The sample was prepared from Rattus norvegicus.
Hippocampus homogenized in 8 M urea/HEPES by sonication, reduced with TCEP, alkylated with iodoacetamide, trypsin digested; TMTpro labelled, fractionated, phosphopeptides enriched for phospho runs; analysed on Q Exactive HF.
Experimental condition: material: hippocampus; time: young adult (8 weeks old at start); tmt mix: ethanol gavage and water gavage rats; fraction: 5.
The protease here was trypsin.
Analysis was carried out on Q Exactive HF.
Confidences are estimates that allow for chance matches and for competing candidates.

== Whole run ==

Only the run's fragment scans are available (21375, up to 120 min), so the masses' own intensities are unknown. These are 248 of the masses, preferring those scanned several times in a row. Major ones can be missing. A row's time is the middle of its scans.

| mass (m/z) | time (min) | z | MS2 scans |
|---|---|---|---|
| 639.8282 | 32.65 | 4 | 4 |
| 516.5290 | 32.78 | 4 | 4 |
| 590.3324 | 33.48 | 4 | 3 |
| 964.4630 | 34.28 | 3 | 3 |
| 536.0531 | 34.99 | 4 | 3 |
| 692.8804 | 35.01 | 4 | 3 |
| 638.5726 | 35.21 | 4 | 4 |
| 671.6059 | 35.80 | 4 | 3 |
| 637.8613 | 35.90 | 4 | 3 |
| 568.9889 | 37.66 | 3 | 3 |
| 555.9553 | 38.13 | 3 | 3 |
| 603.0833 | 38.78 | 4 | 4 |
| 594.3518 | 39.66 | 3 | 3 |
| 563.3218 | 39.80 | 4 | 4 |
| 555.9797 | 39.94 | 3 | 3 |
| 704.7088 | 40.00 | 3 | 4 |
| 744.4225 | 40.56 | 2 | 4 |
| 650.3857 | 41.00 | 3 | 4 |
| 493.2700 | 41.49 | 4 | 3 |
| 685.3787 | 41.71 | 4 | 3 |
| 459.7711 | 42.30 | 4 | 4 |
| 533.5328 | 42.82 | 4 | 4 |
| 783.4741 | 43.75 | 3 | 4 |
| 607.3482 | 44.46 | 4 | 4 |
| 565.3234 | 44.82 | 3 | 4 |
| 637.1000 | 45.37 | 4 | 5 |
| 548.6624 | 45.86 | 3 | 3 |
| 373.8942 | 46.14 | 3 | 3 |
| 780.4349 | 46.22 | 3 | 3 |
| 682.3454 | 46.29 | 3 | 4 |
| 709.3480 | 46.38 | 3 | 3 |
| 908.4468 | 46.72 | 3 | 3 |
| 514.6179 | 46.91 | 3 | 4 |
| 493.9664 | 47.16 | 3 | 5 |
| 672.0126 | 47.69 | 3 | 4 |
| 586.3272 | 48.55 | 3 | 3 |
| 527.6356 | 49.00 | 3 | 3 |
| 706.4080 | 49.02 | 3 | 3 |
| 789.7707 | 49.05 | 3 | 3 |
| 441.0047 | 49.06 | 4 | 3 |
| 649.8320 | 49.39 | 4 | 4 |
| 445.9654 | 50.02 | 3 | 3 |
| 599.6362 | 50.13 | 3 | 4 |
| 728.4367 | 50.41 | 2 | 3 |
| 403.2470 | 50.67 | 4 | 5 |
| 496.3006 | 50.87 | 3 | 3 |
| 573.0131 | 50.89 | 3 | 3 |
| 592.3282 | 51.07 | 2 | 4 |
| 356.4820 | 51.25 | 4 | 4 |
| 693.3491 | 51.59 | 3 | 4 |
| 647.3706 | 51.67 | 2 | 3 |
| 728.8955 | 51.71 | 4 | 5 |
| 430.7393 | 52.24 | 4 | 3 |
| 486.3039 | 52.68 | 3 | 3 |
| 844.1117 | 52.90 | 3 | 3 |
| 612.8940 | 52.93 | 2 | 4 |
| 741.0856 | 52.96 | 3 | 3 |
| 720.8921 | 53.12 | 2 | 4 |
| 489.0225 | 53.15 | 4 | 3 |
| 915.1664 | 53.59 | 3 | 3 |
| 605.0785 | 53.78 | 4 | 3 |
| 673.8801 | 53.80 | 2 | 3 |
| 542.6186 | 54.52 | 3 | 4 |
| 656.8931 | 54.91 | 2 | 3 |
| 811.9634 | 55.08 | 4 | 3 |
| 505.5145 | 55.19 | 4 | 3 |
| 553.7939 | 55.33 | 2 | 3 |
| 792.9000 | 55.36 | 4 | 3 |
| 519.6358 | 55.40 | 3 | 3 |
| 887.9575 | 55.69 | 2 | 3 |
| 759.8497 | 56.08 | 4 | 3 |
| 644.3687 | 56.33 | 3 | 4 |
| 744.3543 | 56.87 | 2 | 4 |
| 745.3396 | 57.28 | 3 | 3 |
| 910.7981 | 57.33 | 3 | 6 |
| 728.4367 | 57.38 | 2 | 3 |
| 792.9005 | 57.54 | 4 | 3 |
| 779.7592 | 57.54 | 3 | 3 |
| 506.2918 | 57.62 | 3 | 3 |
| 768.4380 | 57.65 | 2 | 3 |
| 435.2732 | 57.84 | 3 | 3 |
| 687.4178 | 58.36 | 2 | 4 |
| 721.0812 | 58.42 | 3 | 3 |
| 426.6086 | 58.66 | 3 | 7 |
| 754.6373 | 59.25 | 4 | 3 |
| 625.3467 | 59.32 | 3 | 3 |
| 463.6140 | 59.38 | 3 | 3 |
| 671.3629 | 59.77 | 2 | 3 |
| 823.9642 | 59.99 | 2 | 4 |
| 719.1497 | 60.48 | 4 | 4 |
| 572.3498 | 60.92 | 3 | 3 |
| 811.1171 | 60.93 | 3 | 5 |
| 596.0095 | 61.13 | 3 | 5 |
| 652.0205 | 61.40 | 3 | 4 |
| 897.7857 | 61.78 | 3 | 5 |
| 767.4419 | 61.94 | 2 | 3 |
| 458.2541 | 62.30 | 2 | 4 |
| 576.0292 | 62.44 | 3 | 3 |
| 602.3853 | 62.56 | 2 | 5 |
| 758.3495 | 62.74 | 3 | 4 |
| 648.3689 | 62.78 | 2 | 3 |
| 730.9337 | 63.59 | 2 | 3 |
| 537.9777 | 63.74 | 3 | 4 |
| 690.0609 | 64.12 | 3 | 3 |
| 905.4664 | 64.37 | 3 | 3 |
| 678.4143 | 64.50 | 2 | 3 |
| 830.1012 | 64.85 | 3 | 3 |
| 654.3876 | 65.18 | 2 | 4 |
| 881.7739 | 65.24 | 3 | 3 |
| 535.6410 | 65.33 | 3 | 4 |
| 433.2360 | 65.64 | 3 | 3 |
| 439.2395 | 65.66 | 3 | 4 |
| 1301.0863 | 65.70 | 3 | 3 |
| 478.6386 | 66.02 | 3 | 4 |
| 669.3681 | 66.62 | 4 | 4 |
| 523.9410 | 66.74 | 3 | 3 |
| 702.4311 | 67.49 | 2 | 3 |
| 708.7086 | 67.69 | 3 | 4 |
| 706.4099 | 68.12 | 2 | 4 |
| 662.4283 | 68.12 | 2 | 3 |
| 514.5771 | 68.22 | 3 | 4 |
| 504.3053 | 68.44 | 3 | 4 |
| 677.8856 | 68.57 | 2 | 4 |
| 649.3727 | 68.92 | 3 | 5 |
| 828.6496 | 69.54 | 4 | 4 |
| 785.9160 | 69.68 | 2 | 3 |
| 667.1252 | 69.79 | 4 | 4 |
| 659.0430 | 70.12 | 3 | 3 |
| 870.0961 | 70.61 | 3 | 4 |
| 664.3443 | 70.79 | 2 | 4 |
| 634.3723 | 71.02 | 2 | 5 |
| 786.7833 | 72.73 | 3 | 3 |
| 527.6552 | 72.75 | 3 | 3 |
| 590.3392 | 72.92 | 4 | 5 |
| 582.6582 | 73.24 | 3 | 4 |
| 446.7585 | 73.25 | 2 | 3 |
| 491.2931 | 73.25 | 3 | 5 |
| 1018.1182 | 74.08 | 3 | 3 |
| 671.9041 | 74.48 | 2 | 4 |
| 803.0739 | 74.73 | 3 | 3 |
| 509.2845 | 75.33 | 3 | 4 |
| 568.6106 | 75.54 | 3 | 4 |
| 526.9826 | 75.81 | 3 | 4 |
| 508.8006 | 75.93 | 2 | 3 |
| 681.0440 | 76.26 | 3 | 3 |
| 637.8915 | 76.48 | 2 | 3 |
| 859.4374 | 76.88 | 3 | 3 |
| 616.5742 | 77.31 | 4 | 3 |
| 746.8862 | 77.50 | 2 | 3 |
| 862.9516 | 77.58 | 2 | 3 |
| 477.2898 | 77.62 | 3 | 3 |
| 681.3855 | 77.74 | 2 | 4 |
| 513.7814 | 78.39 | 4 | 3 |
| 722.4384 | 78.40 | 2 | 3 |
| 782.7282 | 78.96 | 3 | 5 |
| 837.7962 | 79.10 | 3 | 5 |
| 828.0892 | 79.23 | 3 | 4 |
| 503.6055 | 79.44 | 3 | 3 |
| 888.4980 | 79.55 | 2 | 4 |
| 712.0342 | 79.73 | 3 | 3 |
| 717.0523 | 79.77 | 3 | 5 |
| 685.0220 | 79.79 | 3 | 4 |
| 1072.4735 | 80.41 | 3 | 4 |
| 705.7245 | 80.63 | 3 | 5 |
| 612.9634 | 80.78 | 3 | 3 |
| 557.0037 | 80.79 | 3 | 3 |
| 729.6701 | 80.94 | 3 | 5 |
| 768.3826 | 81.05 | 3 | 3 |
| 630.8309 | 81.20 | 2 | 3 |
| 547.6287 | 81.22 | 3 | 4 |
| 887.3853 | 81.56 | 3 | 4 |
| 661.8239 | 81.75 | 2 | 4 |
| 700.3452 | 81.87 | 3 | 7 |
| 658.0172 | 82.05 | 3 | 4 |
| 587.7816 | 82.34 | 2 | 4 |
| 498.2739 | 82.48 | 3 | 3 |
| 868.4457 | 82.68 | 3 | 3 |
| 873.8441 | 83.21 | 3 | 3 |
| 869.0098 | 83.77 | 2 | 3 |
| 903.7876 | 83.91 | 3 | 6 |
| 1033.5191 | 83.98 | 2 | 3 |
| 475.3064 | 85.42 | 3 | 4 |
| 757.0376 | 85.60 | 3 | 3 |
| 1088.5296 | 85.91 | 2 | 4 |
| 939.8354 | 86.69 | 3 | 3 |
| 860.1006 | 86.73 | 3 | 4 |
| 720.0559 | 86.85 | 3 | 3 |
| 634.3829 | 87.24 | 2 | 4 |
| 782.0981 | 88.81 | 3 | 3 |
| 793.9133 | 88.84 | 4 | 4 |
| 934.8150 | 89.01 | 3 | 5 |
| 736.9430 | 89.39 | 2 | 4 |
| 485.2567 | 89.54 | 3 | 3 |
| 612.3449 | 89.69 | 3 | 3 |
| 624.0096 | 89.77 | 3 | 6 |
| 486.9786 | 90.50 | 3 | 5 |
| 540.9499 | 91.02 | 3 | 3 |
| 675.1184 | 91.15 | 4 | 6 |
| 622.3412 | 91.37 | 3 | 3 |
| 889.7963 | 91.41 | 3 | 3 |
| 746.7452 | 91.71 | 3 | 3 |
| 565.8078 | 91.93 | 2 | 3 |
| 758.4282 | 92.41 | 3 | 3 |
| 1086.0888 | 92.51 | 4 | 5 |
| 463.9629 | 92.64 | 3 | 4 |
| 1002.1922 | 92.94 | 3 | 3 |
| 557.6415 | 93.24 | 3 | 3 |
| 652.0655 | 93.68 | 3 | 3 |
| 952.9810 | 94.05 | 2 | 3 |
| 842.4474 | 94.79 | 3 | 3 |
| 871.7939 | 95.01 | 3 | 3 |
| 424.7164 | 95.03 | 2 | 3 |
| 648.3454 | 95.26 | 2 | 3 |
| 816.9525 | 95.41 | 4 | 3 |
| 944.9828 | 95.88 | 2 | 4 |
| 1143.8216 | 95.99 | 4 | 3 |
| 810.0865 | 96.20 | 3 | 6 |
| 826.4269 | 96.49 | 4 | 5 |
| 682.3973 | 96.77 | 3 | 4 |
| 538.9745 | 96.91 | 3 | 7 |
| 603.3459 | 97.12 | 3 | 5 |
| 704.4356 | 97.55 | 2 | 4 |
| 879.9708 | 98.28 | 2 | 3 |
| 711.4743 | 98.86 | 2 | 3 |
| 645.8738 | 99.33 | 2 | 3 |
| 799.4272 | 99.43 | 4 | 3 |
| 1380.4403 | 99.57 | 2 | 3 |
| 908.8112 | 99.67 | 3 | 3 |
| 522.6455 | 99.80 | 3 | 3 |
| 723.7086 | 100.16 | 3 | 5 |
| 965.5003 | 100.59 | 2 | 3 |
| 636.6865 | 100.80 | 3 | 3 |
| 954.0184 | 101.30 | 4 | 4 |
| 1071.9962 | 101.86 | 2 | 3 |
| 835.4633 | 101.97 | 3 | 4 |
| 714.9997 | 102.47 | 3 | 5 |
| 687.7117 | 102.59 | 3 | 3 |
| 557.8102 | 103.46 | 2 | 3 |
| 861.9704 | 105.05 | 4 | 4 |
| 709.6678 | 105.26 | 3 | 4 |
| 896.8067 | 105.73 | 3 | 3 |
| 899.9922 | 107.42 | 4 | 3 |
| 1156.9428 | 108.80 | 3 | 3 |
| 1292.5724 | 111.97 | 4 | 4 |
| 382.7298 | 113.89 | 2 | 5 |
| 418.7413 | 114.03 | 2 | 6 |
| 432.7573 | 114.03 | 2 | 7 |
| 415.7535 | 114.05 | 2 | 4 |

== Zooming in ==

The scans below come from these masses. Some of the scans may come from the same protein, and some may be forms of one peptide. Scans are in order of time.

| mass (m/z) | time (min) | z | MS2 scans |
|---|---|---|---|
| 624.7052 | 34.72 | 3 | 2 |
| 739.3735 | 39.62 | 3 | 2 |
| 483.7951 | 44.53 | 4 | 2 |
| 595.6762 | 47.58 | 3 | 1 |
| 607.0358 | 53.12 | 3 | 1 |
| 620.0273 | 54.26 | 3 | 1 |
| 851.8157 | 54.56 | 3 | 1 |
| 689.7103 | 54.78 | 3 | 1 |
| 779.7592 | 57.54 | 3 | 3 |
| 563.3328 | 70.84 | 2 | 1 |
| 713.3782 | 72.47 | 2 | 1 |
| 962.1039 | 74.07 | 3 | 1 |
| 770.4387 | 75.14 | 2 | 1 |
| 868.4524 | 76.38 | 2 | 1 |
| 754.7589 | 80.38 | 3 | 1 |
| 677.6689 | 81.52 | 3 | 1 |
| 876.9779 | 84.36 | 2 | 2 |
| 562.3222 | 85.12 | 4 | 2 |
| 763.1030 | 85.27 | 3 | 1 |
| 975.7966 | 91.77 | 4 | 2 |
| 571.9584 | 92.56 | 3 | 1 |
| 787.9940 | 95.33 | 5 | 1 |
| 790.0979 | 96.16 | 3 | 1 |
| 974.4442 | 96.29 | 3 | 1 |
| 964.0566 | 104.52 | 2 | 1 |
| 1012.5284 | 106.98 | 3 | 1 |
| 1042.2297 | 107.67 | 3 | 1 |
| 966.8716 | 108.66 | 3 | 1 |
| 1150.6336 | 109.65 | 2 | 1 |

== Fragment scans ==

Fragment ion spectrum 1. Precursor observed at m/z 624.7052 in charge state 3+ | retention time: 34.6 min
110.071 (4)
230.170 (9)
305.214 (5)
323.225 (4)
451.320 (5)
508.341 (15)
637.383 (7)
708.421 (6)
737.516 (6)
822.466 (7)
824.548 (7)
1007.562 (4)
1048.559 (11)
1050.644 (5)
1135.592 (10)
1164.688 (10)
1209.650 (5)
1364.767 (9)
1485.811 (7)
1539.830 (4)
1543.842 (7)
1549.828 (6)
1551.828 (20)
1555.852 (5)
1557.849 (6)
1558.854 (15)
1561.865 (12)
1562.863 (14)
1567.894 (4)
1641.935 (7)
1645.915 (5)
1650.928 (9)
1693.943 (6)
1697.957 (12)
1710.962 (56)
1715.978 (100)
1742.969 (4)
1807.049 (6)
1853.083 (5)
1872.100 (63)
Candidate sequences:
* [TMTpro]-K[TMTpro]SPENAEGK[TMTpro] - 99%
Matched peaks: cleaved tag = 305.214 | y1 = 451.320 | y2 = 508.341 | y3 = 637.383 | y4 = 708.421 | b1 = 737.516 | y5 = 822.466 | b2 = 824.548 | y7 = 1048.559 | b4 = 1050.644 | y8 = 1135.592 | b5 = 1164.688 | b7 = 1364.767 | precursor = 1872.100

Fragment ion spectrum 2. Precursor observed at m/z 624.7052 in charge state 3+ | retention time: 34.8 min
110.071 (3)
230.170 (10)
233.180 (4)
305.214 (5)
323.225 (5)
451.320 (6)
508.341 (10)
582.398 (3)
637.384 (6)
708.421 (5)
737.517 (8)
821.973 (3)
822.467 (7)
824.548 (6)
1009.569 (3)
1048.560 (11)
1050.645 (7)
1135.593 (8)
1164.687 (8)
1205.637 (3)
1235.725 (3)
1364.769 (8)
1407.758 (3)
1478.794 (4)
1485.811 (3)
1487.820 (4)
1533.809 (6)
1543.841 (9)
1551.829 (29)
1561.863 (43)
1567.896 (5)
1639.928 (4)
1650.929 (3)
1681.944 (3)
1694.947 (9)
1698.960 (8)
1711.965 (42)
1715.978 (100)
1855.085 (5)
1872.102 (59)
The same precursor as scan 1 and at about the same time. Shared peaks include scan 1's b7, y1, y2, y3, y4, y5, y7 and y8.
Candidate sequences:
* [TMTpro]-K[TMTpro]SPENAEGK[TMTpro] - 99%
Matched peaks: cleaved tag = 305.214 | y1 = 451.320 | y2 = 508.341 | y3 = 637.384 | y4 = 708.421 | b1 = 737.517 | y5 = 822.467 | b2 = 824.548 | y7 = 1048.560 | b4 = 1050.645 | y8 = 1135.593 | b5 = 1164.687 | b6 = 1235.725 | b7 = 1364.769 | precursor = 1872.102

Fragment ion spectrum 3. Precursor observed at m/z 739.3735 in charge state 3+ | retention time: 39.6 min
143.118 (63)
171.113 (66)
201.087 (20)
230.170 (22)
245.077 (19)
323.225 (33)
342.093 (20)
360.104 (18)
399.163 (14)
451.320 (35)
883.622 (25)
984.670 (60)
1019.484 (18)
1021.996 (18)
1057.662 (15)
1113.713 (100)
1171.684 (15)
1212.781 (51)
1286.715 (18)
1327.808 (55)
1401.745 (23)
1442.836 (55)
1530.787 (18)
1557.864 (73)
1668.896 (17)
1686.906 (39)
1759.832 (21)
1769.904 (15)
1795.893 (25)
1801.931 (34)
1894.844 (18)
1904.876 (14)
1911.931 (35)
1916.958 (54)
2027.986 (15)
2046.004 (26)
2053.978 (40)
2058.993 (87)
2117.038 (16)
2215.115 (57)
Candidate sequences:
* VAEDDEDDDVETK[TMTpro]K[TMTpro] - 99%
Matched peaks: a2 = 143.118 | b2 = 171.113 | int(AE) = 201.087 | int(ED) = 245.077 | int(EDD-H2O) = 342.093 | int(EDD) = 360.104 | y1 = 451.320 | y2 = 883.622 | y3 = 984.670 | y4 = 1113.713 | y5 = 1212.781 | y6 = 1327.808 | y7 = 1442.836 | y8 = 1557.864 | y9-H2O = 1668.896 | y9 = 1686.906 | y10 = 1801.931 | y11 = 1916.958 | y12-H2O = 2027.986 | y12 = 2046.004 | y13 = 2117.038

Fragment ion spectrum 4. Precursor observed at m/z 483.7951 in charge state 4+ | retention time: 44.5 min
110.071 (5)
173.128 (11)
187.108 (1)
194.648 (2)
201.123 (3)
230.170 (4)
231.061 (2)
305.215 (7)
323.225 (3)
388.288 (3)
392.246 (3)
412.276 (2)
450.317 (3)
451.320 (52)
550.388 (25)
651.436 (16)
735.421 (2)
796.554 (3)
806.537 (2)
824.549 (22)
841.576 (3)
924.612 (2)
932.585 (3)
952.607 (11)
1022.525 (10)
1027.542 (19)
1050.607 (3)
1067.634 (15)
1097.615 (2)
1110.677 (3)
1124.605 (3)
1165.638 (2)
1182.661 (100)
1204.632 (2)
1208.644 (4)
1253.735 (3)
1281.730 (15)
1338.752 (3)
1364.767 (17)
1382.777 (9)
Candidate sequences:
* [TMTpro]-SK[TMTpro]QDDVTVK[TMTpro] - 99%
Matched peaks: int(VT-CO) = 173.128 | int(VT) = 201.123 | int(DD) = 231.061 | cleaved tag = 305.215 | b1 = 392.246 | y1 = 451.320 | y2 = 550.388 | y3 = 651.436 | a2 = 796.554 | b2-H2O = 806.537 | b2 = 824.549 | a3 = 924.612 | b3 = 952.607 | b4-NH3 = 1050.607 | b4 = 1067.634 | b5-NH3 = 1165.638 | b5 = 1182.661 | a6 = 1253.735 | b6 = 1281.730 | b7-H2O = 1364.767 | b7 = 1382.777

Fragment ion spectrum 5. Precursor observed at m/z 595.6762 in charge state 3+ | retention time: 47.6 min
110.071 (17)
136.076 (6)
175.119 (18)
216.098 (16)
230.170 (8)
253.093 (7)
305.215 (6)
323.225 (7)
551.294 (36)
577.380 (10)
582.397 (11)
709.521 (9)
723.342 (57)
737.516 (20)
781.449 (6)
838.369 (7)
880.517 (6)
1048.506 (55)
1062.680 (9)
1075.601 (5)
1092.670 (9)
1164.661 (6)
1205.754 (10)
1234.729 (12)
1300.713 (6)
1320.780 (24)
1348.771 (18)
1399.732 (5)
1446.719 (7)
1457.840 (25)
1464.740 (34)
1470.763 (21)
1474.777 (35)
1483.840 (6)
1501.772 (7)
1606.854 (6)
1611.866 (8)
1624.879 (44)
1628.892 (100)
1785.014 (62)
Candidate sequences:
* [TMTpro]-K[TMTpro]PIDGDNYVR - 99%
Matched peaks: imm(Y) = 136.076 | y1 = 175.119 | cleaved tag = 305.215 | y4 = 551.294 | a1 = 709.521 | y6 = 723.342 | b1 = 737.516 | y7 = 838.369 | y9 = 1048.506 | b4 = 1062.680 | b6 = 1234.729 | a7 = 1320.780 | b7 = 1348.771 | precursor = 1785.014

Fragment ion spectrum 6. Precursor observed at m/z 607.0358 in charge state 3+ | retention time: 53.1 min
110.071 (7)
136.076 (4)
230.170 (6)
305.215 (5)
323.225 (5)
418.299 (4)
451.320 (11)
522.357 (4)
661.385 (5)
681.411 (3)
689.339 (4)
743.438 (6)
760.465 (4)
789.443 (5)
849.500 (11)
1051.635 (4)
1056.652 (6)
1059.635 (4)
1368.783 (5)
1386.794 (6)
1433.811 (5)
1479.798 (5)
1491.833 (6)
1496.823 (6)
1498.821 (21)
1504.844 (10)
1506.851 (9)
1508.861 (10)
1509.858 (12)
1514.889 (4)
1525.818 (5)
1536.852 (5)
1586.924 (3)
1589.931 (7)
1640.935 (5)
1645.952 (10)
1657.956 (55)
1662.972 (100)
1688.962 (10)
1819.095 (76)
Candidate sequences:
* [TMTpro]-LGERPLPATEK[TMTpro] - 90%
Matched peaks: cleaved tag = 305.215 | b1 = 418.299 | y1 = 451.320 | y3 = 681.411 | b4-NH3 = 743.438 | b4 = 760.465 | y5 = 849.500 | y7 = 1059.635 | b10 = 1368.783 | precursor = 1819.095

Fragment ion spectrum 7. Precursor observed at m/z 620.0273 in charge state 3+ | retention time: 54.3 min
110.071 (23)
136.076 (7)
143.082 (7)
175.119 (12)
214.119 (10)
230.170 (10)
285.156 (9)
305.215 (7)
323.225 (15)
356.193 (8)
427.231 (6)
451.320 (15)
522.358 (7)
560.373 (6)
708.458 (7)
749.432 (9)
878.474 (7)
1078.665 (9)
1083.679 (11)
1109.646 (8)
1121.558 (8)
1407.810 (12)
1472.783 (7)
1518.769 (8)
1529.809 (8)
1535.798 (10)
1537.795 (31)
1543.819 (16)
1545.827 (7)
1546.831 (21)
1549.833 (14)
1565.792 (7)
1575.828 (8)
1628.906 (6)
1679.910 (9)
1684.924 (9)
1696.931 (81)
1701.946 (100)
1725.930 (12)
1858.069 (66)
Candidate sequences:
* [TMTpro]-K[TMTpro]NEELGQLYR - 90%
Matched peaks: imm(Y) = 136.076 | y1 = 175.119 | cleaved tag = 305.215 | y6 = 749.432 | y7 = 878.474 | b4 = 1109.646 | y9 = 1121.558 | b7 = 1407.810 | precursor = 1858.069

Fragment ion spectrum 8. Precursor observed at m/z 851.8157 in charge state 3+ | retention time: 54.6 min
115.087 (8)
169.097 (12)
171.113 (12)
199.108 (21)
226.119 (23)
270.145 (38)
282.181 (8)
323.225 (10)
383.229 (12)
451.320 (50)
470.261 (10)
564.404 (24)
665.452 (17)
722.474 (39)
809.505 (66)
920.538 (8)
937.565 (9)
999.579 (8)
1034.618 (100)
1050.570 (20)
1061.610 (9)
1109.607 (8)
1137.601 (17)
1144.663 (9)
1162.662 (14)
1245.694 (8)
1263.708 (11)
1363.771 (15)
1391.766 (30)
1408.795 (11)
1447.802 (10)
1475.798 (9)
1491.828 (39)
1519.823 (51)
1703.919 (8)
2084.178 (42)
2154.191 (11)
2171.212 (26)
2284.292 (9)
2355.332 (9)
Candidate sequences:
* TPALSPQRPLTTQQPQSGTLK[TMTpro] - 99%
Matched peaks: int(PA) = 169.097 | a2 = 171.113 | b2 = 199.108 | int(PQ) = 226.119 | b3 = 270.145 | int(PAL) = 282.181 | b4 = 383.229 | y1 = 451.320 | b5 = 470.261 | y2 = 564.404 | y3 = 665.452 | y4 = 722.474 | y5 = 809.505 | y6-NH3 = 920.538 | y6 = 937.565 | y7 = 1034.618 | b10 = 1061.610 | b11 = 1162.662 | b12-H2O = 1245.694 | b12 = 1263.708 | a13 = 1363.771 | b13 = 1391.766 | y11-NH3 = 1475.798 | a14 = 1491.828 | b14 = 1519.823 | y16 = 2084.178 | y17-NH3 = 2154.191 | y17 = 2171.212 | y18 = 2284.292 | y19 = 2355.332

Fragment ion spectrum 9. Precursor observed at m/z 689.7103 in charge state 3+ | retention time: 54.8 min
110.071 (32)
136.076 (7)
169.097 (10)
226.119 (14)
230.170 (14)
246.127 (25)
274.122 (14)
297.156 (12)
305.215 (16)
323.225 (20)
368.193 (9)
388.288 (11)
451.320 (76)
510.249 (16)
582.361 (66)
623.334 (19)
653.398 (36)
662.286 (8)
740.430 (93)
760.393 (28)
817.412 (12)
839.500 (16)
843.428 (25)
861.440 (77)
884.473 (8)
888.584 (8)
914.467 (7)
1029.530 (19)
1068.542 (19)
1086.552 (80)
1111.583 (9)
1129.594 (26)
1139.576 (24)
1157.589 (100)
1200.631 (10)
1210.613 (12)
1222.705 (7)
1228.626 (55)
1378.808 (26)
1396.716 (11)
Candidate sequences:
* C[Carbamidomethyl]IVHIHTPAGAAVSAMK[TMTpro] - 99%
Matched peaks: imm(H) = 110.071 | int(PA) = 169.097 | int(PAG) = 226.119 | a2 = 246.127 | b2 = 274.122 | int(PAGA) = 297.156 | cleaved tag = 305.215 | int(PAGAA) = 368.193 | y1 = 451.320 | b4 = 510.249 | y2 = 582.361 | b5 = 623.334 | y3 = 653.398 | y4 = 740.430 | b6 = 760.393 | y5 = 839.500 | b7-H2O = 843.428 | b7 = 861.440 | b9 = 1029.530 | b10-H2O = 1068.542 | b10 = 1086.552 | a11 = 1129.594 | b11-H2O = 1139.576 | b11 = 1157.589 | a12 = 1200.631 | b12-H2O = 1210.613 | b12 = 1228.626 | b14-H2O = 1396.716

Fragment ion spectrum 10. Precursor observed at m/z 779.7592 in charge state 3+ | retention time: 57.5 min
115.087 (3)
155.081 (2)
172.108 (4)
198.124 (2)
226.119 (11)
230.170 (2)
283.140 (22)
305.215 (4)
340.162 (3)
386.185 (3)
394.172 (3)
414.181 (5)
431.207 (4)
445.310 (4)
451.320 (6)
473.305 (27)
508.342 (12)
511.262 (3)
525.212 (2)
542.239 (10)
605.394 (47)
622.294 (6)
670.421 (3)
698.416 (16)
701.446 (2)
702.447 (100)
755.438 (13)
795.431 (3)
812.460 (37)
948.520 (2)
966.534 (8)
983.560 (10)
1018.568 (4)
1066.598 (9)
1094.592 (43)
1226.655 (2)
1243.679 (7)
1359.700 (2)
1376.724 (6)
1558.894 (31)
Candidate sequences:
* [TMTpro]-PAPQGGPGQPQGMQPPGK[TMTpro] - 99%
Matched peaks: int(GP) = 155.081 | int(PQ-CO) = 198.124 | int(PQ) = 226.119 | int(PQG) = 283.140 | cleaved tag = 305.215 | int(PQGG) = 340.162 | int(PQGM) = 414.181 | a2 = 445.310 | y1 = 451.320 | b2 = 473.305 | y2 = 508.342 | int(PQGMQ) = 542.239 | y3 = 605.394 | a4 = 670.421 | b4 = 698.416 | y4 = 702.447 | b5 = 755.438 | b6-NH3 = 795.431 | b6 = 812.460 | b8-H2O = 948.520 | b8 = 966.534 | y7 = 1018.568 | a9 = 1066.598 | b9 = 1094.592 | y9-NH3 = 1226.655 | y9 = 1243.679 | b12-NH3 = 1359.700 | b12 = 1376.724

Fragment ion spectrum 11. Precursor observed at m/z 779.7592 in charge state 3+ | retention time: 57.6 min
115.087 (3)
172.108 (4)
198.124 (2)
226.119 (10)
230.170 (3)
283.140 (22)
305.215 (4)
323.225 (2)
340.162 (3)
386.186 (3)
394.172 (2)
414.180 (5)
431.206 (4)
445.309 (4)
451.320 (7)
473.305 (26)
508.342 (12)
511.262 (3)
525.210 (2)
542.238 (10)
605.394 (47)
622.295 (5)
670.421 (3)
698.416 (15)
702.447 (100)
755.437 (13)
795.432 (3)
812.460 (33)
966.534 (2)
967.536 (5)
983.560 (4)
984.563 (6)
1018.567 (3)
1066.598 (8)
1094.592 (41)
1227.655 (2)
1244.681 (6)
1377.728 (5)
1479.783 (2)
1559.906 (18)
The same precursor as scan 10 and at about the same time. Shared peaks include that scan's b6, b8, b9, y1, y2, y3, y4 and y7.
Candidate sequences:
* [TMTpro]-PAPQGGPGQPQGMQPPGK[TMTpro] - 99%
Matched peaks: int(PQ-CO) = 198.124 | int(PQ) = 226.119 | int(PQG) = 283.140 | cleaved tag = 305.215 | int(PQGG) = 340.162 | int(PQGM) = 414.180 | a2 = 445.309 | y1 = 451.320 | b2 = 473.305 | y2 = 508.342 | int(PQGMQ) = 542.238 | y3 = 605.394 | a4 = 670.421 | b4 = 698.416 | y4 = 702.447 | b5 = 755.437 | b6-NH3 = 795.432 | b6 = 812.460 | b8 = 966.534 | y7 = 1018.567 | a9 = 1066.598 | b9 = 1094.592

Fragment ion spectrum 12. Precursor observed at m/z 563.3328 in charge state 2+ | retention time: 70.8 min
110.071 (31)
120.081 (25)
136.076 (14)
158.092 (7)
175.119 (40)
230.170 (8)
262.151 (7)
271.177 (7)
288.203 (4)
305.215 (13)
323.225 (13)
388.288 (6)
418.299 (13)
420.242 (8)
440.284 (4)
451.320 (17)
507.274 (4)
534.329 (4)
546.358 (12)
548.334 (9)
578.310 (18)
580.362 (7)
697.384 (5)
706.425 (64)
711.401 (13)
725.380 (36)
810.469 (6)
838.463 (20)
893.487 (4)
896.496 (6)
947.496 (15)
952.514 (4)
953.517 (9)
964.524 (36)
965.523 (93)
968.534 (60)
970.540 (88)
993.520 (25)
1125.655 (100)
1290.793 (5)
Candidate sequences:
* [TMTpro]-DSAFLLR - 65%
* [TMTpro]-DGTFLIR - 35%
Another sequence also explains some of the peaks.
Matched peaks (first sequence): imm(F) = 120.081 | y1-NH3 = 158.092 | y1 = 175.119 | y2-NH3 = 271.177 | y2 = 288.203 | cleaved tag = 305.215 | b1 = 420.242 | b2 = 507.274 | b3 = 578.310 | a4 = 697.384 | y6 = 706.425 | b4 = 725.380 | a5 = 810.469 | b5 = 838.463 | precursor = 1125.655

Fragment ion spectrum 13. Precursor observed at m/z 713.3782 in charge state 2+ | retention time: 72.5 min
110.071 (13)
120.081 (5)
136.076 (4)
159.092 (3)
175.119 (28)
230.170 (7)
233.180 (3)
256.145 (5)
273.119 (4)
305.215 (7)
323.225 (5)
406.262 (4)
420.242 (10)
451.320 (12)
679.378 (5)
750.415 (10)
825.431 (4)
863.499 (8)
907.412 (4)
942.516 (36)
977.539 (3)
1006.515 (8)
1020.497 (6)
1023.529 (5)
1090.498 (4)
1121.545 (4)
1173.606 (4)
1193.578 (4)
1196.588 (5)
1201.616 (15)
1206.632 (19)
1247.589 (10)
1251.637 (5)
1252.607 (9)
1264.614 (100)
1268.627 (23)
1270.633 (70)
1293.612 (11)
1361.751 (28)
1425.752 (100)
Candidate sequences:
* [TMTpro]-TLC[Carbamidomethyl]ALC[Carbamidomethyl]IDR - 90%
Matched peaks: y1 = 175.119 | y2-NH3 = 273.119 | cleaved tag = 305.215 | b1 = 406.262 | b3 = 679.378 | b4 = 750.415 | b5 = 863.499 | y7 = 907.412 | y8 = 1020.497 | b6 = 1023.529 | b8 = 1251.637 | precursor = 1425.752

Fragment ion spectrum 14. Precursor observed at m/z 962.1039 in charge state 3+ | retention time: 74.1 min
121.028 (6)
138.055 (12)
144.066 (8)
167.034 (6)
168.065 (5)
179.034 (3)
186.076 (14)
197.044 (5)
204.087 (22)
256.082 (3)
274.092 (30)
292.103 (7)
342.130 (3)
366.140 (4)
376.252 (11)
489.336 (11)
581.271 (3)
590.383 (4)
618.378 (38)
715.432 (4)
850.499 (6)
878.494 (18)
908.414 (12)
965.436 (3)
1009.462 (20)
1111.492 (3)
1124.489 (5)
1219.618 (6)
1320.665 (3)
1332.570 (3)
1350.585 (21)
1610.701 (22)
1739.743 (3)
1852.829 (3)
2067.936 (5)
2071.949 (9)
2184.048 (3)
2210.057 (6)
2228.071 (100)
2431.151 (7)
Candidate sequences:
* [TMTpro]-ALEPYPEDTPTEMTSSR and O-linked sugar of composition HexNAc1Hex1NeuAc1 (+656.228 Da), position not fixed by the fragments - 90%
Matched peaks: oxonium HexNAc fragment = 138.055 | oxonium HexNAc fragment = 144.066 | oxonium HexNAc-2H2O = 168.065 | oxonium HexNAc-H2O = 186.076 | oxonium HexNAc = 204.087 | oxonium NeuAc-H2O = 274.092 | oxonium NeuAc = 292.103 | int(PED) = 342.130 | oxonium HexHexNAc = 366.140 | b1 = 376.252 | b2 = 489.336 | y5 = 581.271 | a3 = 590.383 | b3 = 618.378 | b4 = 715.432 | a5 = 850.499 | b5 = 878.494 | y8 = 908.414 | y9 = 1009.462 | y10 = 1124.489 | b8 = 1219.618 | b9 = 1320.665 | y12-H2O = 1332.570 | y12 = 1350.585 | y14 = 1610.701 | y15 = 1739.743 | y16 = 1852.829 | Y0 = 2228.071 | Y1 = 2431.151

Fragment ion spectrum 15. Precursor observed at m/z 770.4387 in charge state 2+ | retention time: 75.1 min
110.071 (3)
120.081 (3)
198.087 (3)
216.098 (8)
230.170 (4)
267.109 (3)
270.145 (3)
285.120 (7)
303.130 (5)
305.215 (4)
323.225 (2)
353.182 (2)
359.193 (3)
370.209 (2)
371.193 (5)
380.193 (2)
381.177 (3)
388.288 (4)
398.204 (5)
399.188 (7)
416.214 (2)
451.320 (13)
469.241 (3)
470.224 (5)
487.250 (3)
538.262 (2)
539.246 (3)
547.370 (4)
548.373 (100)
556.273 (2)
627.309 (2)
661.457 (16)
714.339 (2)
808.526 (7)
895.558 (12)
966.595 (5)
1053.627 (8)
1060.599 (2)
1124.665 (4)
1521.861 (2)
Candidate sequences:
* QSSLASASFLPK[TMTpro] - 99%
Matched peaks: imm(F) = 120.081 | b2-H2O = 198.087 | b2 = 216.098 | b3-H2O = 285.120 | b3 = 303.130 | cleaved tag = 305.215 | int(SSLA) = 359.193 | b4-H2O = 398.204 | b4-NH3 = 399.188 | b4 = 416.214 | y1 = 451.320 | b5-H2O = 469.241 | b5-NH3 = 470.224 | b5 = 487.250 | y2 = 548.373 | b6-H2O = 556.273 | b7-H2O = 627.309 | y3 = 661.457 | b8-H2O = 714.339 | y4 = 808.526 | y5 = 895.558 | y6 = 966.595 | y7 = 1053.627 | y8 = 1124.665

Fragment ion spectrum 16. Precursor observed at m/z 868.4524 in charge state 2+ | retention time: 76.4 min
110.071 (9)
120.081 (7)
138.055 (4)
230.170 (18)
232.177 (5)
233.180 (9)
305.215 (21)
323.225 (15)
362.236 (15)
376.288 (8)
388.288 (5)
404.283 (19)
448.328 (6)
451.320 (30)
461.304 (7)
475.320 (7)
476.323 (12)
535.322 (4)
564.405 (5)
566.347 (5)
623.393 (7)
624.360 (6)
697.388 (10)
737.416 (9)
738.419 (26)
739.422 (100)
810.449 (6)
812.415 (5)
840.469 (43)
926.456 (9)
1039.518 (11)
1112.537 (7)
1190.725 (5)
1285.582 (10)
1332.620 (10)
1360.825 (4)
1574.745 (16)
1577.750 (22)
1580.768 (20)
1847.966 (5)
Candidate sequences:
* [TMTpro]-VGYWNDMDK[TMTpro] - 99%
Matched peaks: cleaved tag = 305.215 | a1 = 376.288 | b1 = 404.283 | y1 = 451.320 | b2 = 461.304 | y2 = 566.347 | y3 = 697.388 | b4 = 810.449 | y4 = 812.415 | y5 = 926.456 | b6 = 1039.518 | y6 = 1112.537 | b8 = 1285.582 | y8 = 1332.620

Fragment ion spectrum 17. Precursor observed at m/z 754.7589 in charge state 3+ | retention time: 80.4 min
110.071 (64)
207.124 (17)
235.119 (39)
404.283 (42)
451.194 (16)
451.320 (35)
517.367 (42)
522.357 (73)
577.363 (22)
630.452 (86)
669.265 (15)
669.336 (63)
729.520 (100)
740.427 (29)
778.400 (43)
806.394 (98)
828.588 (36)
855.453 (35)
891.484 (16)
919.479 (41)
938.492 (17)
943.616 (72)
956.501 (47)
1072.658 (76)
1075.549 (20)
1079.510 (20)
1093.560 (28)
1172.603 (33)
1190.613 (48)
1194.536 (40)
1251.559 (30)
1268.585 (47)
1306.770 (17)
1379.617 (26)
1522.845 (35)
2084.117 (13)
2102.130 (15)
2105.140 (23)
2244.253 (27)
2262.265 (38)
Candidate sequences:
* [TMTpro]-VLLVVDEPHTDW[Dioxidation]AK[TMTpro] - 90%
Matched peaks: imm(H) = 110.071 | int(PH-CO) = 207.124 | int(PH) = 235.119 | b1 = 404.283 | int(PHTD) = 451.194 | y1 = 451.320 | b2 = 517.367 | y2 = 522.357 | b3 = 630.452 | int(PHTDW[Dioxidation]) = 669.265 | b4 = 729.520 | y3 = 740.427 | b5 = 828.588 | y4 = 855.453 | y5-H2O = 938.492 | b6 = 943.616 | y5 = 956.501 | b7 = 1072.658 | y6-H2O = 1075.549 | y6 = 1093.560 | y7-H2O = 1172.603 | y7 = 1190.613 | b9 = 1306.770 | b11 = 1522.845 | precursor = 2262.265

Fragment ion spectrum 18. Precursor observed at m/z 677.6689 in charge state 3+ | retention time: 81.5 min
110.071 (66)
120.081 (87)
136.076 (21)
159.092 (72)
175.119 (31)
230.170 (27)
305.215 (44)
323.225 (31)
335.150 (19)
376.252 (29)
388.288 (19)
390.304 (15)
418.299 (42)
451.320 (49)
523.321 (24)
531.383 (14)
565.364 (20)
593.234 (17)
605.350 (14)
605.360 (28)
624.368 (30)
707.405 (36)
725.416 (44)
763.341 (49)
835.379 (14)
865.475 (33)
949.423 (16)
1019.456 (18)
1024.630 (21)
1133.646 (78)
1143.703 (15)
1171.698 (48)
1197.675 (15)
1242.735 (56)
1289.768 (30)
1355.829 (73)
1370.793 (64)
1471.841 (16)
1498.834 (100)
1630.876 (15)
Candidate sequences:
* [TMTpro]-AFTTWTANAGIEEC[Carbamidomethyl]R - 99%
Matched peaks: imm(F) = 120.081 | imm(W) = 159.092 | y1 = 175.119 | cleaved tag = 305.215 | y2 = 335.150 | b1 = 376.252 | b2 = 523.321 | y4 = 593.234 | b3 = 624.368 | b4-H2O = 707.405 | b4 = 725.416 | y6 = 763.341 | y9 = 1019.456

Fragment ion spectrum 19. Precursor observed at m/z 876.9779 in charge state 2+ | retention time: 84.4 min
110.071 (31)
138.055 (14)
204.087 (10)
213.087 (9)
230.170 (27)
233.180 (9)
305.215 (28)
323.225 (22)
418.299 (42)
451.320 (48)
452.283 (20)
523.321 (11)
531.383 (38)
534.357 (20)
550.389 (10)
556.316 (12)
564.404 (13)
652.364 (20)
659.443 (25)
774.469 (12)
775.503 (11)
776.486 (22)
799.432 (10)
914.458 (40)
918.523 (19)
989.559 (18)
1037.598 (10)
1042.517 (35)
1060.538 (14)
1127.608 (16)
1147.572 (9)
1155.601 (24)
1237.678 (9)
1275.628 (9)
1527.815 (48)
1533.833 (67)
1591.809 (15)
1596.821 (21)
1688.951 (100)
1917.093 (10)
Candidate sequences:
* [TMTpro]-FAEFDQIM[Oxidation]K[TMTpro] - 99%
Matched peaks: cleaved tag = 305.215 | y1 = 451.320 | b1 = 452.283 | b2 = 523.321 | y2-CH4SO = 534.357 | b3 = 652.364 | y4-CH4SO = 775.503 | b4 = 799.432 | b5 = 914.458 | y6-CH4SO = 1037.598 | b6 = 1042.517 | a7 = 1127.608 | b7 = 1155.601 | y8-CH4SO = 1237.678

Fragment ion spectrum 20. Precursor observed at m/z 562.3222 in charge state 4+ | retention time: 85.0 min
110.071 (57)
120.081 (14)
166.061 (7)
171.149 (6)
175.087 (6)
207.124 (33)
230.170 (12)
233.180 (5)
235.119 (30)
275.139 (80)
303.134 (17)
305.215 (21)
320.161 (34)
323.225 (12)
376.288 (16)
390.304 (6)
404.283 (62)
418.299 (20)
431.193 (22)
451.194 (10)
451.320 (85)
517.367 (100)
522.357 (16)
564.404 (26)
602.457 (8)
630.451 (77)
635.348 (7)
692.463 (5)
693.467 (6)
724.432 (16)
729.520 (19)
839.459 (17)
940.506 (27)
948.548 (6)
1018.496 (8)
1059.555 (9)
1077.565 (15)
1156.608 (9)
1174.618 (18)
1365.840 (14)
Against scan 17, this peptide measures about 16.00 Da lighter. Recurring here: that scan's b1, b2, b3, b4, y1 and y2. Moved by the same mass: that scan's y3 to 724.432, y4 to 839.459, y5 to 940.506, y6 to 1077.565, y7 to 1174.618.
Candidate sequences:
* [TMTpro]-VLLVVDEPHTDW[Oxidation]AK[TMTpro] - 90%
Matched peaks: imm(H) = 110.071 | int(PH-CO) = 207.124 | int(PH) = 235.119 | cleaved tag = 305.215 | a1 = 376.288 | b1 = 404.283 | int(PHTD) = 451.194 | y1 = 451.320 | b2 = 517.367 | y2 = 522.357 | a3 = 602.457 | b3 = 630.451 | y3 = 724.432 | b4 = 729.520 | y4 = 839.459 | y5 = 940.506 | y6-H2O = 1059.555 | y6 = 1077.565 | y7-H2O = 1156.608 | y7 = 1174.618

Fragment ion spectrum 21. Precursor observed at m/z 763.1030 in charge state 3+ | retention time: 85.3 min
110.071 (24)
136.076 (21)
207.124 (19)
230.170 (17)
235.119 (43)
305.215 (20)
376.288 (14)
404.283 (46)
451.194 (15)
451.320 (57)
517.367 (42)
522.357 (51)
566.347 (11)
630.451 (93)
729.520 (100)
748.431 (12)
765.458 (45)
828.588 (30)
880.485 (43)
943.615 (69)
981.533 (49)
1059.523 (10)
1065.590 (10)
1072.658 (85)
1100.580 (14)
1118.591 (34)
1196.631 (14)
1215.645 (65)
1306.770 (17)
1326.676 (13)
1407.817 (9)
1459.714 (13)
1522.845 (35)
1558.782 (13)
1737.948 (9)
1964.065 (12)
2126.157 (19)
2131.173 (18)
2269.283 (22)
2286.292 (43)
Candidate sequences: unknown

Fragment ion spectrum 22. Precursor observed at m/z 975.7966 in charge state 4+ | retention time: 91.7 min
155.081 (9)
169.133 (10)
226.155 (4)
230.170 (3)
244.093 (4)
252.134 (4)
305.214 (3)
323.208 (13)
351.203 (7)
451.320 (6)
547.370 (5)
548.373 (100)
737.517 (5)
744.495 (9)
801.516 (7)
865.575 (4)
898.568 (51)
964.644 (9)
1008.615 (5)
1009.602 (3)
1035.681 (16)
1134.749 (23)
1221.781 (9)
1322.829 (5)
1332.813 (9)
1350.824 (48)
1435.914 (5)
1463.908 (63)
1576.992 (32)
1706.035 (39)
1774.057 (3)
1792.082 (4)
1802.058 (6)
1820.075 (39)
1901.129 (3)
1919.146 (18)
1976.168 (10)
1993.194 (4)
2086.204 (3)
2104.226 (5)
Candidate sequences:
* [TMTpro]-K[TMTpro]QVAVSELLENVGQVNEQDGGAQPGPVPK[TMTpro] - 99%
Matched peaks: int(PG) = 155.081 | int(EN) = 244.093 | int(PGP) = 252.134 | cleaved tag = 305.214 | int(PGPV) = 351.203 | y1 = 451.320 | y2 = 548.373 | b1 = 737.517 | y4 = 744.495 | y5 = 801.516 | b2 = 865.575 | y6 = 898.568 | b3 = 964.644 | y7-NH3 = 1009.602 | b4 = 1035.681 | b5 = 1134.749 | b6 = 1221.781 | a7 = 1322.829 | b7-H2O = 1332.813 | b7 = 1350.824 | a8 = 1435.914 | b8 = 1463.908 | b9 = 1576.992 | b10 = 1706.035 | a11 = 1792.082 | b11-H2O = 1802.058 | b11 = 1820.075 | b12-H2O = 1901.129 | b12 = 1919.146 | b13 = 1976.168 | b14-H2O = 2086.204 | b14 = 2104.226

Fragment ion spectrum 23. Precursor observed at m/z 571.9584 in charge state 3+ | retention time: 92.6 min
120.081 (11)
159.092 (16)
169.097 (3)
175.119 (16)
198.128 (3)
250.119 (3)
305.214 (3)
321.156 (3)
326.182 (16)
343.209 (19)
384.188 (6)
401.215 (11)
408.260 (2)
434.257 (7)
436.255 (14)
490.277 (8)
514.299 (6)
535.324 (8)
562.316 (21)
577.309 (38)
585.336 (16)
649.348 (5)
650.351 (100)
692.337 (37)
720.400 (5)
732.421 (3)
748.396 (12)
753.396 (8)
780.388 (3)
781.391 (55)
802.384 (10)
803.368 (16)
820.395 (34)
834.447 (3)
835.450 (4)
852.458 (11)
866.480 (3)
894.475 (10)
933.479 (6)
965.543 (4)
Candidate sequences:
* [TMTpro]-MVDMLQDSFPAR - 99%
Matched peaks: imm(F) = 120.081 | int(PA) = 169.097 | y1 = 175.119 | cleaved tag = 305.214 | y3-NH3 = 326.182 | y3 = 343.209 | a1 = 408.260 | b1 = 436.255 | y4 = 490.277 | b2 = 535.324 | y5 = 577.309 | b3 = 650.351 | y6 = 692.337 | a4 = 753.396 | b4 = 781.391 | y7-H2O = 802.384 | y7-NH3 = 803.368 | y7 = 820.395 | a5 = 866.480 | b5 = 894.475 | y8 = 933.479

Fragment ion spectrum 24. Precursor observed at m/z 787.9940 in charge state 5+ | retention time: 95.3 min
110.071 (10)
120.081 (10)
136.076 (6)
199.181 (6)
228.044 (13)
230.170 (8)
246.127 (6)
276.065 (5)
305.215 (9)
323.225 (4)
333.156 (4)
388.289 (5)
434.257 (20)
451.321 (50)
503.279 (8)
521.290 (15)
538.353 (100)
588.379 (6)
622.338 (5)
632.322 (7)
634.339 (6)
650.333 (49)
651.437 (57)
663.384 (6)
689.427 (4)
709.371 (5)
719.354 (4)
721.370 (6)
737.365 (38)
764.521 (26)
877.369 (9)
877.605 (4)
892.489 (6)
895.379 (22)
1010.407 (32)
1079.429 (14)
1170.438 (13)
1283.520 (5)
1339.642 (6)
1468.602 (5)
Candidate sequences: not identified

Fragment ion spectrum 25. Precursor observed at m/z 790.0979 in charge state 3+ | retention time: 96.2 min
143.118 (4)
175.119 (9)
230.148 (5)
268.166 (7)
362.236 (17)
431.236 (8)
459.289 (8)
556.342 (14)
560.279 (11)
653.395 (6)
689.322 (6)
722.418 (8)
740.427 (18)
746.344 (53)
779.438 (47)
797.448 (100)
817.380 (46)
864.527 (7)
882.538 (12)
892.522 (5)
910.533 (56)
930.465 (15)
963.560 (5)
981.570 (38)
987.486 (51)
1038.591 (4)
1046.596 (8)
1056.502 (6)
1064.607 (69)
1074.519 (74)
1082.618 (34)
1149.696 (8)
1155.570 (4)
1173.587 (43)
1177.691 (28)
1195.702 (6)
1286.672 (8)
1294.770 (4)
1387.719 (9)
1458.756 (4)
Candidate sequences:
* [TMTpro]-GPPPSGIATLVSGIAGEEQQR - 99%
Matched peaks: y1 = 175.119 | b1 = 362.236 | y3 = 431.236 | b2 = 459.289 | b3 = 556.342 | y4 = 560.279 | b4 = 653.395 | y5 = 689.322 | b5-H2O = 722.418 | b5 = 740.427 | y6 = 746.344 | b6-H2O = 779.438 | b6 = 797.448 | y7 = 817.380 | a7 = 882.538 | b7-H2O = 892.522 | b7 = 910.533 | y8 = 930.465 | b8-H2O = 963.560 | b8 = 981.570 | y9 = 987.486 | y10-H2O = 1056.502 | b9-H2O = 1064.607 | y10 = 1074.519 | b9 = 1082.618 | y11-H2O = 1155.570 | y11 = 1173.587 | b10-H2O = 1177.691 | b10 = 1195.702 | y12 = 1286.672 | b11 = 1294.770 | y13 = 1387.719 | y14 = 1458.756

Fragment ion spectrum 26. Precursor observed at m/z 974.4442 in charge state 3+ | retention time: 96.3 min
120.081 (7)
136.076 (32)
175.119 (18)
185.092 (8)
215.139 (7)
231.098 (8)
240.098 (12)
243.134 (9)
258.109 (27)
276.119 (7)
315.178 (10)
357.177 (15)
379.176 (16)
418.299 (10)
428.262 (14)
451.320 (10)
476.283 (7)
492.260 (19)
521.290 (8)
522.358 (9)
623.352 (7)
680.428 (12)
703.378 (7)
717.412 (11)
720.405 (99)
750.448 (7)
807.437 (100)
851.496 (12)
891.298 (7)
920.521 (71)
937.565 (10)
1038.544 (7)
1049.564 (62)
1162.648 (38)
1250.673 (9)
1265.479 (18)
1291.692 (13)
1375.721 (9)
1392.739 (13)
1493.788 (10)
Candidate sequences:
* SSTVTSDDNDNEYTTELELSPFSTIR - 99%
Matched peaks: imm(F) = 120.081 | imm(Y) = 136.076 | y1 = 175.119 | int(SP) = 185.092 | int(TI) = 215.139 | int(TE) = 231.098 | int(EL) = 243.134 | b3-H2O = 258.109 | b3 = 276.119 | b4-H2O = 357.177 | y4 = 476.283 | y5 = 623.352 | y6-NH3 = 703.378 | y6 = 720.405 | y7 = 807.437 | y8 = 920.521 | y9 = 1049.564 | y10 = 1162.648 | b12 = 1265.479 | y11 = 1291.692 | y12-NH3 = 1375.721 | y12 = 1392.739 | y13 = 1493.788

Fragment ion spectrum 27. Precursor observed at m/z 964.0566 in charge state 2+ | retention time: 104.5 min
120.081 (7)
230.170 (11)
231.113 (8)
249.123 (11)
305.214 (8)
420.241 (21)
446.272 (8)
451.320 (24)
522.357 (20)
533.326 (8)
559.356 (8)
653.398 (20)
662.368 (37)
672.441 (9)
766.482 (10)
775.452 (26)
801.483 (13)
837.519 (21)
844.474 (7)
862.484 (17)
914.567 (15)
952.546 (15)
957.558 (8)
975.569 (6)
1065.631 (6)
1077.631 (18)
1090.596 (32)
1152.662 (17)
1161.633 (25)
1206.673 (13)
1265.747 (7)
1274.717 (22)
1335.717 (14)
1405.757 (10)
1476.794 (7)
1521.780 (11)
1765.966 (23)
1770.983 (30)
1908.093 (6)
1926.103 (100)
Candidate sequences:
* [TMTpro]-DLEISIDALMAK[TMTpro] - 99%
Matched peaks: cleaved tag = 305.214 | b1 = 420.241 | y1 = 451.320 | y2 = 522.357 | b2 = 533.326 | y3 = 653.398 | b3 = 662.368 | y4 = 766.482 | b4 = 775.452 | y5 = 837.519 | b5-H2O = 844.474 | b5 = 862.484 | y6 = 952.546 | b6-H2O = 957.558 | b6 = 975.569 | y7 = 1065.631 | b7 = 1090.596 | y8 = 1152.662 | b8 = 1161.633 | y9 = 1265.747 | b9 = 1274.717 | b10 = 1405.757 | b11 = 1476.794

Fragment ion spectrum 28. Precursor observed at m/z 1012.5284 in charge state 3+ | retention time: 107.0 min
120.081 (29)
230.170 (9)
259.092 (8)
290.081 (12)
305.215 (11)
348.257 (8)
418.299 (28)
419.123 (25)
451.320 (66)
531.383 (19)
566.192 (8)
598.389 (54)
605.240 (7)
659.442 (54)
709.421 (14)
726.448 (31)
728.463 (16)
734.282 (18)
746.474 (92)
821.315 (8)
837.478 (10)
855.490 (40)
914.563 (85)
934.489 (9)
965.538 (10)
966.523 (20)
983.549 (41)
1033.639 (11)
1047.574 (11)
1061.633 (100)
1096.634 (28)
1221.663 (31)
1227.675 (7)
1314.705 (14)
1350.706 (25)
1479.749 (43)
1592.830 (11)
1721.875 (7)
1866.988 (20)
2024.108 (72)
Candidate sequences:
* [TMTpro]-ILQSPAFC[Carbamidomethyl]EELESMIQEQFK[TMTpro] - 99%
Matched peaks: imm(F) = 120.081 | int(EE) = 259.092 | int(C[Carbamidomethyl]E) = 290.081 | cleaved tag = 305.215 | b1 = 418.299 | int(C[Carbamidomethyl]EE) = 419.123 | y1 = 451.320 | b2 = 531.383 | int(FC[Carbamidomethyl]EE) = 566.192 | y2 = 598.389 | int(PAFC[Carbamidomethyl]E) = 605.240 | b3 = 659.442 | y3-NH3 = 709.421 | y3 = 726.448 | b4-H2O = 728.463 | int(PAFC[Carbamidomethyl]EE) = 734.282 | b4 = 746.474 | y4-H2O = 837.478 | y4 = 855.490 | b6 = 914.563 | y5-H2O = 965.538 | y5-NH3 = 966.523 | y5 = 983.549 | a7 = 1033.639 | b7 = 1061.633 | y6 = 1096.634 | b8 = 1221.663 | y7 = 1227.675 | y8 = 1314.705 | b9 = 1350.706 | b10 = 1479.749 | b11 = 1592.830 | b12 = 1721.875

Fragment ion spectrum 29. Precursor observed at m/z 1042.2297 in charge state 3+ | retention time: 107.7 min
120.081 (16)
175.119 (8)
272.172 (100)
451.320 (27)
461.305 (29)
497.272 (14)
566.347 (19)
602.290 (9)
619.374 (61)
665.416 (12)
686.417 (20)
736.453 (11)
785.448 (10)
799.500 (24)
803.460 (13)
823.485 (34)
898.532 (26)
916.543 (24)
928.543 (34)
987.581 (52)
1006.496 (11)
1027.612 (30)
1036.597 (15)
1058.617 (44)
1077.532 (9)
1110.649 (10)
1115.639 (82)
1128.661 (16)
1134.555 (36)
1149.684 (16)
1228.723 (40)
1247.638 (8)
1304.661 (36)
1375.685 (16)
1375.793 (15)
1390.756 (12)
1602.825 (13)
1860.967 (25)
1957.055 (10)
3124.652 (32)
Candidate sequences:
* [TMTpro]-AGSVPSLAAGLFFGGLAGLGAYQLSQDPR - 99%
Matched peaks: imm(F) = 120.081 | y1 = 175.119 | y2 = 272.172 | int(PSLAAG) = 497.272 | y5 = 602.290 | b4 = 619.374 | b6-H2O = 785.448 | b6 = 803.460 | b7-H2O = 898.532 | b7 = 916.543 | b8 = 987.581 | y8 = 1006.496 | b9 = 1058.617 | y9 = 1077.532 | b10 = 1115.639 | y10 = 1134.555 | b11 = 1228.723 | y11 = 1247.638 | y12 = 1304.661 | y13 = 1375.685 | b12 = 1375.793 | y16 = 1602.825

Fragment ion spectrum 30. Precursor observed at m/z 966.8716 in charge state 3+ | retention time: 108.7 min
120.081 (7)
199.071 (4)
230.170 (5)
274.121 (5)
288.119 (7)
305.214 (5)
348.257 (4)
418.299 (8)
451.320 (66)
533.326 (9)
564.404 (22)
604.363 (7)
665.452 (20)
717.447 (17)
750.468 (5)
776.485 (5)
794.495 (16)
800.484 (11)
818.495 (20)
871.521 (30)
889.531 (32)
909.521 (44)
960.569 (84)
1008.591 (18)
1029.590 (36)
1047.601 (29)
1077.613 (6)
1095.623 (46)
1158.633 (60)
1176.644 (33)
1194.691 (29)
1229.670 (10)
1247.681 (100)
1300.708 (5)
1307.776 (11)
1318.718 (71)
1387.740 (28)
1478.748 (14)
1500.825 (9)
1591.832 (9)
Candidate sequences:
* [TMTpro]-IN[Deamidated]ALTAASEAAC[Carbamidomethyl]LIVSVDETIK[TMTpro] - 99%
Matched peaks: int(C[Carbamidomethyl]L) = 274.121 | int(ASE) = 288.119 | cleaved tag = 305.214 | b1 = 418.299 | y1 = 451.320 | b2 = 533.326 | y2 = 564.404 | b3 = 604.363 | y3 = 665.452 | b4 = 717.447 | y4-H2O = 776.485 | y4 = 794.495 | b5-H2O = 800.484 | b5 = 818.495 | b6-H2O = 871.521 | b6 = 889.531 | y5 = 909.521 | b7 = 960.569 | y6 = 1008.591 | b8-H2O = 1029.590 | b8 = 1047.601 | y7-H2O = 1077.613 | y7 = 1095.623 | b9-H2O = 1158.633 | b9 = 1176.644 | y8 = 1194.691 | b10-H2O = 1229.670 | b10 = 1247.681 | b11-H2O = 1300.708 | y9 = 1307.776 | b11 = 1318.718 | b12 = 1478.748 | b13 = 1591.832

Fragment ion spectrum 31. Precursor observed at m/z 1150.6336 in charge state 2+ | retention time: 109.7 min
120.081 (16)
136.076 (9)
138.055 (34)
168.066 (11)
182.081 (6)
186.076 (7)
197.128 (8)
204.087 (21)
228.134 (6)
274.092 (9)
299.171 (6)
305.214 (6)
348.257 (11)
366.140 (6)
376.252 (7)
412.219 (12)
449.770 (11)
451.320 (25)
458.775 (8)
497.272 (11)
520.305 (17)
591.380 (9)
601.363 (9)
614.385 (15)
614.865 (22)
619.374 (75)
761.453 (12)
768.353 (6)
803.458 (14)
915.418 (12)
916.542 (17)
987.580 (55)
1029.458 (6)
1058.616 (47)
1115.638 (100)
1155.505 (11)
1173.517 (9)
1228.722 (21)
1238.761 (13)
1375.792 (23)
Against scan 29, the neutral mass is about 824.41 Da lighter. The peaks in common include scan 29's b4, b6, b7, b8, b9, b10, b11 and b12. Shifted by that mass: that scan's y8 to 182.081 (y1 here).
Candidate sequences:
* [TMTpro]-AGSVPSLAAGLFFGGLAGLGAY - 99%
Matched peaks: imm(F) = 120.081 | imm(Y) = 136.076 | y1 = 182.081 | int(VP) = 197.128 | int(GGL) = 228.134 | int(GGLA) = 299.171 | cleaved tag = 305.214 | a1 = 348.257 | b1 = 376.252 | int(PSLAAG) = 497.272 | b3 = 520.305 | a4 = 591.380 | b4-H2O = 601.363 | b4 = 619.374 | b6 = 803.458 | b7 = 916.542 | b8 = 987.580 | b9 = 1058.616 | b10 = 1115.638 | b11 = 1228.722 | b12 = 1375.792

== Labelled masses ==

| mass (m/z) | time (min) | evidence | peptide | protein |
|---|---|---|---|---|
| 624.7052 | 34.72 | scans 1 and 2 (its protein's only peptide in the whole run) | [TMTpro]-K[TMTpro]SPENAEGK[TMTpro] | Hmgn3 (rests on one peptide) |
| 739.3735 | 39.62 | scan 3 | VAEDDEDDDVETK[TMTpro]K[TMTpro] | Ptma |
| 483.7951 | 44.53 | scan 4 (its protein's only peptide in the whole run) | [TMTpro]-SK[TMTpro]QDDVTVK[TMTpro] | Slc16a7 (rests on one peptide) |
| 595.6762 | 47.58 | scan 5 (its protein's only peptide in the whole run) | [TMTpro]-K[TMTpro]PIDGDNYVR | Rictor (rests on one peptide) |
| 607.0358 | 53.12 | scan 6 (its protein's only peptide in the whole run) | [TMTpro]-LGERPLPATEK[TMTpro] | Fam219b (rests on one peptide) |
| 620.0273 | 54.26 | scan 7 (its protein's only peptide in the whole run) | [TMTpro]-K[TMTpro]NEELGQLYR | Pnpo (rests on one peptide) |
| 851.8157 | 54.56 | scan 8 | TPALSPQRPLTTQQPQSGTLK[TMTpro] | Syn2 |
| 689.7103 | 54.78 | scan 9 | C[Carbamidomethyl]IVHIHTPAGAAVSAMK[TMTpro] | Add1 |
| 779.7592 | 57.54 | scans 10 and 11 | [TMTpro]-PAPQGGPGQPQGMQPPGK[TMTpro] | Syn2 |
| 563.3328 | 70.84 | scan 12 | [TMTpro]-DSAFLLR (uncertain) | Rlbp1, if the peptide is right |
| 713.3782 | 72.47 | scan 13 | [TMTpro]-TLC[Carbamidomethyl]ALC[Carbamidomethyl]IDR | Gpr37 |
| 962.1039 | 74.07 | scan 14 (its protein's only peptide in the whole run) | [TMTpro]-ALEPYPEDTPTEMTSSR, carrying O-linked sugar of composition HexNAc1Hex1NeuAc1 (+656.228 Da) at an undetermined site | Omg (rests on one peptide) |
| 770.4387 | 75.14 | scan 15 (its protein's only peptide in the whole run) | QSSLASASFLPK[TMTpro] | Wdr45b (rests on one peptide) |
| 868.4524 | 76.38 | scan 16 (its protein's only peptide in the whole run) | [TMTpro]-VGYWNDMDK[TMTpro] | Gria4 (rests on one peptide) |
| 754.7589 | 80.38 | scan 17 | [TMTpro]-VLLVVDEPHTDW[Dioxidation]AK[TMTpro] | Syn2 |
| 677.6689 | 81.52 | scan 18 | [TMTpro]-AFTTWTANAGIEEC[Carbamidomethyl]R | Acox1 |
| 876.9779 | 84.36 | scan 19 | [TMTpro]-FAEFDQIM[Oxidation]K[TMTpro] | Myo6 |
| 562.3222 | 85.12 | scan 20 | [TMTpro]-VLLVVDEPHTDW[Oxidation]AK[TMTpro] | Syn2 |
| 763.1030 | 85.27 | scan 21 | unlabelled | - |
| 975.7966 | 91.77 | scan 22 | [TMTpro]-K[TMTpro]QVAVSELLENVGQVNEQDGGAQPGPVPK[TMTpro] | Wfs1 |
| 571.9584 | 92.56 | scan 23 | [TMTpro]-MVDMLQDSFPAR | Rlbp1 |
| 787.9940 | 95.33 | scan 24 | unlabelled | - |
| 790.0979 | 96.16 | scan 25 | [TMTpro]-GPPPSGIATLVSGIAGEEQQR | Dctn1 |
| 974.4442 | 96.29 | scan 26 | SSTVTSDDNDNEYTTELELSPFSTIR | Gpr37 |
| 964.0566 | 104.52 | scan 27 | [TMTpro]-DLEISIDALMAK[TMTpro] | Myo6 |
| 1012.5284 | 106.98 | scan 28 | [TMTpro]-ILQSPAFC[Carbamidomethyl]EELESMIQEQFK[TMTpro] | Add1 |
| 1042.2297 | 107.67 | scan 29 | [TMTpro]-AGSVPSLAAGLFFGGLAGLGAYQLSQDPR | Tmem14c |
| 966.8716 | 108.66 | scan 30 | [TMTpro]-IN[Deamidated]ALTAASEAAC[Carbamidomethyl]LIVSVDETIK[TMTpro] | Cct7 |
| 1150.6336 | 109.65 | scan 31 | [TMTpro]-AGSVPSLAAGLFFGGLAGLGAY | Tmem14c |

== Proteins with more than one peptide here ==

- Scans 8, 10, 11, 17 and 20: 3 peptides of Synapsin-2 (Syn2, Q63537). These scans cover residues 116-129, 422-442 and 454-471 of its 586 residues.
- Scans 9 and 28: 2 peptides of Alpha-adducin (Add1, Q63028). These scans cover residues 61-80 and 236-252 of its 735 residues.
- Scans 13 and 26: 2 peptides of Prosaposin receptor GPR37 (Gpr37, Q9QYC6). These scans cover residues 341-349 and 565-590 of its 603 residues.
- Scans 19 and 27: 2 peptides of Unconventional myosin-VI (Myo6, A0A8I6ACM8). These scans cover residues 763-771 and 873-884 of its 1294 residues.
- Scans 29 and 31: 2 peptides of Transmembrane protein 14C (Tmem14c, Q924P2). These scans cover residues 33-61 of its 115 residues.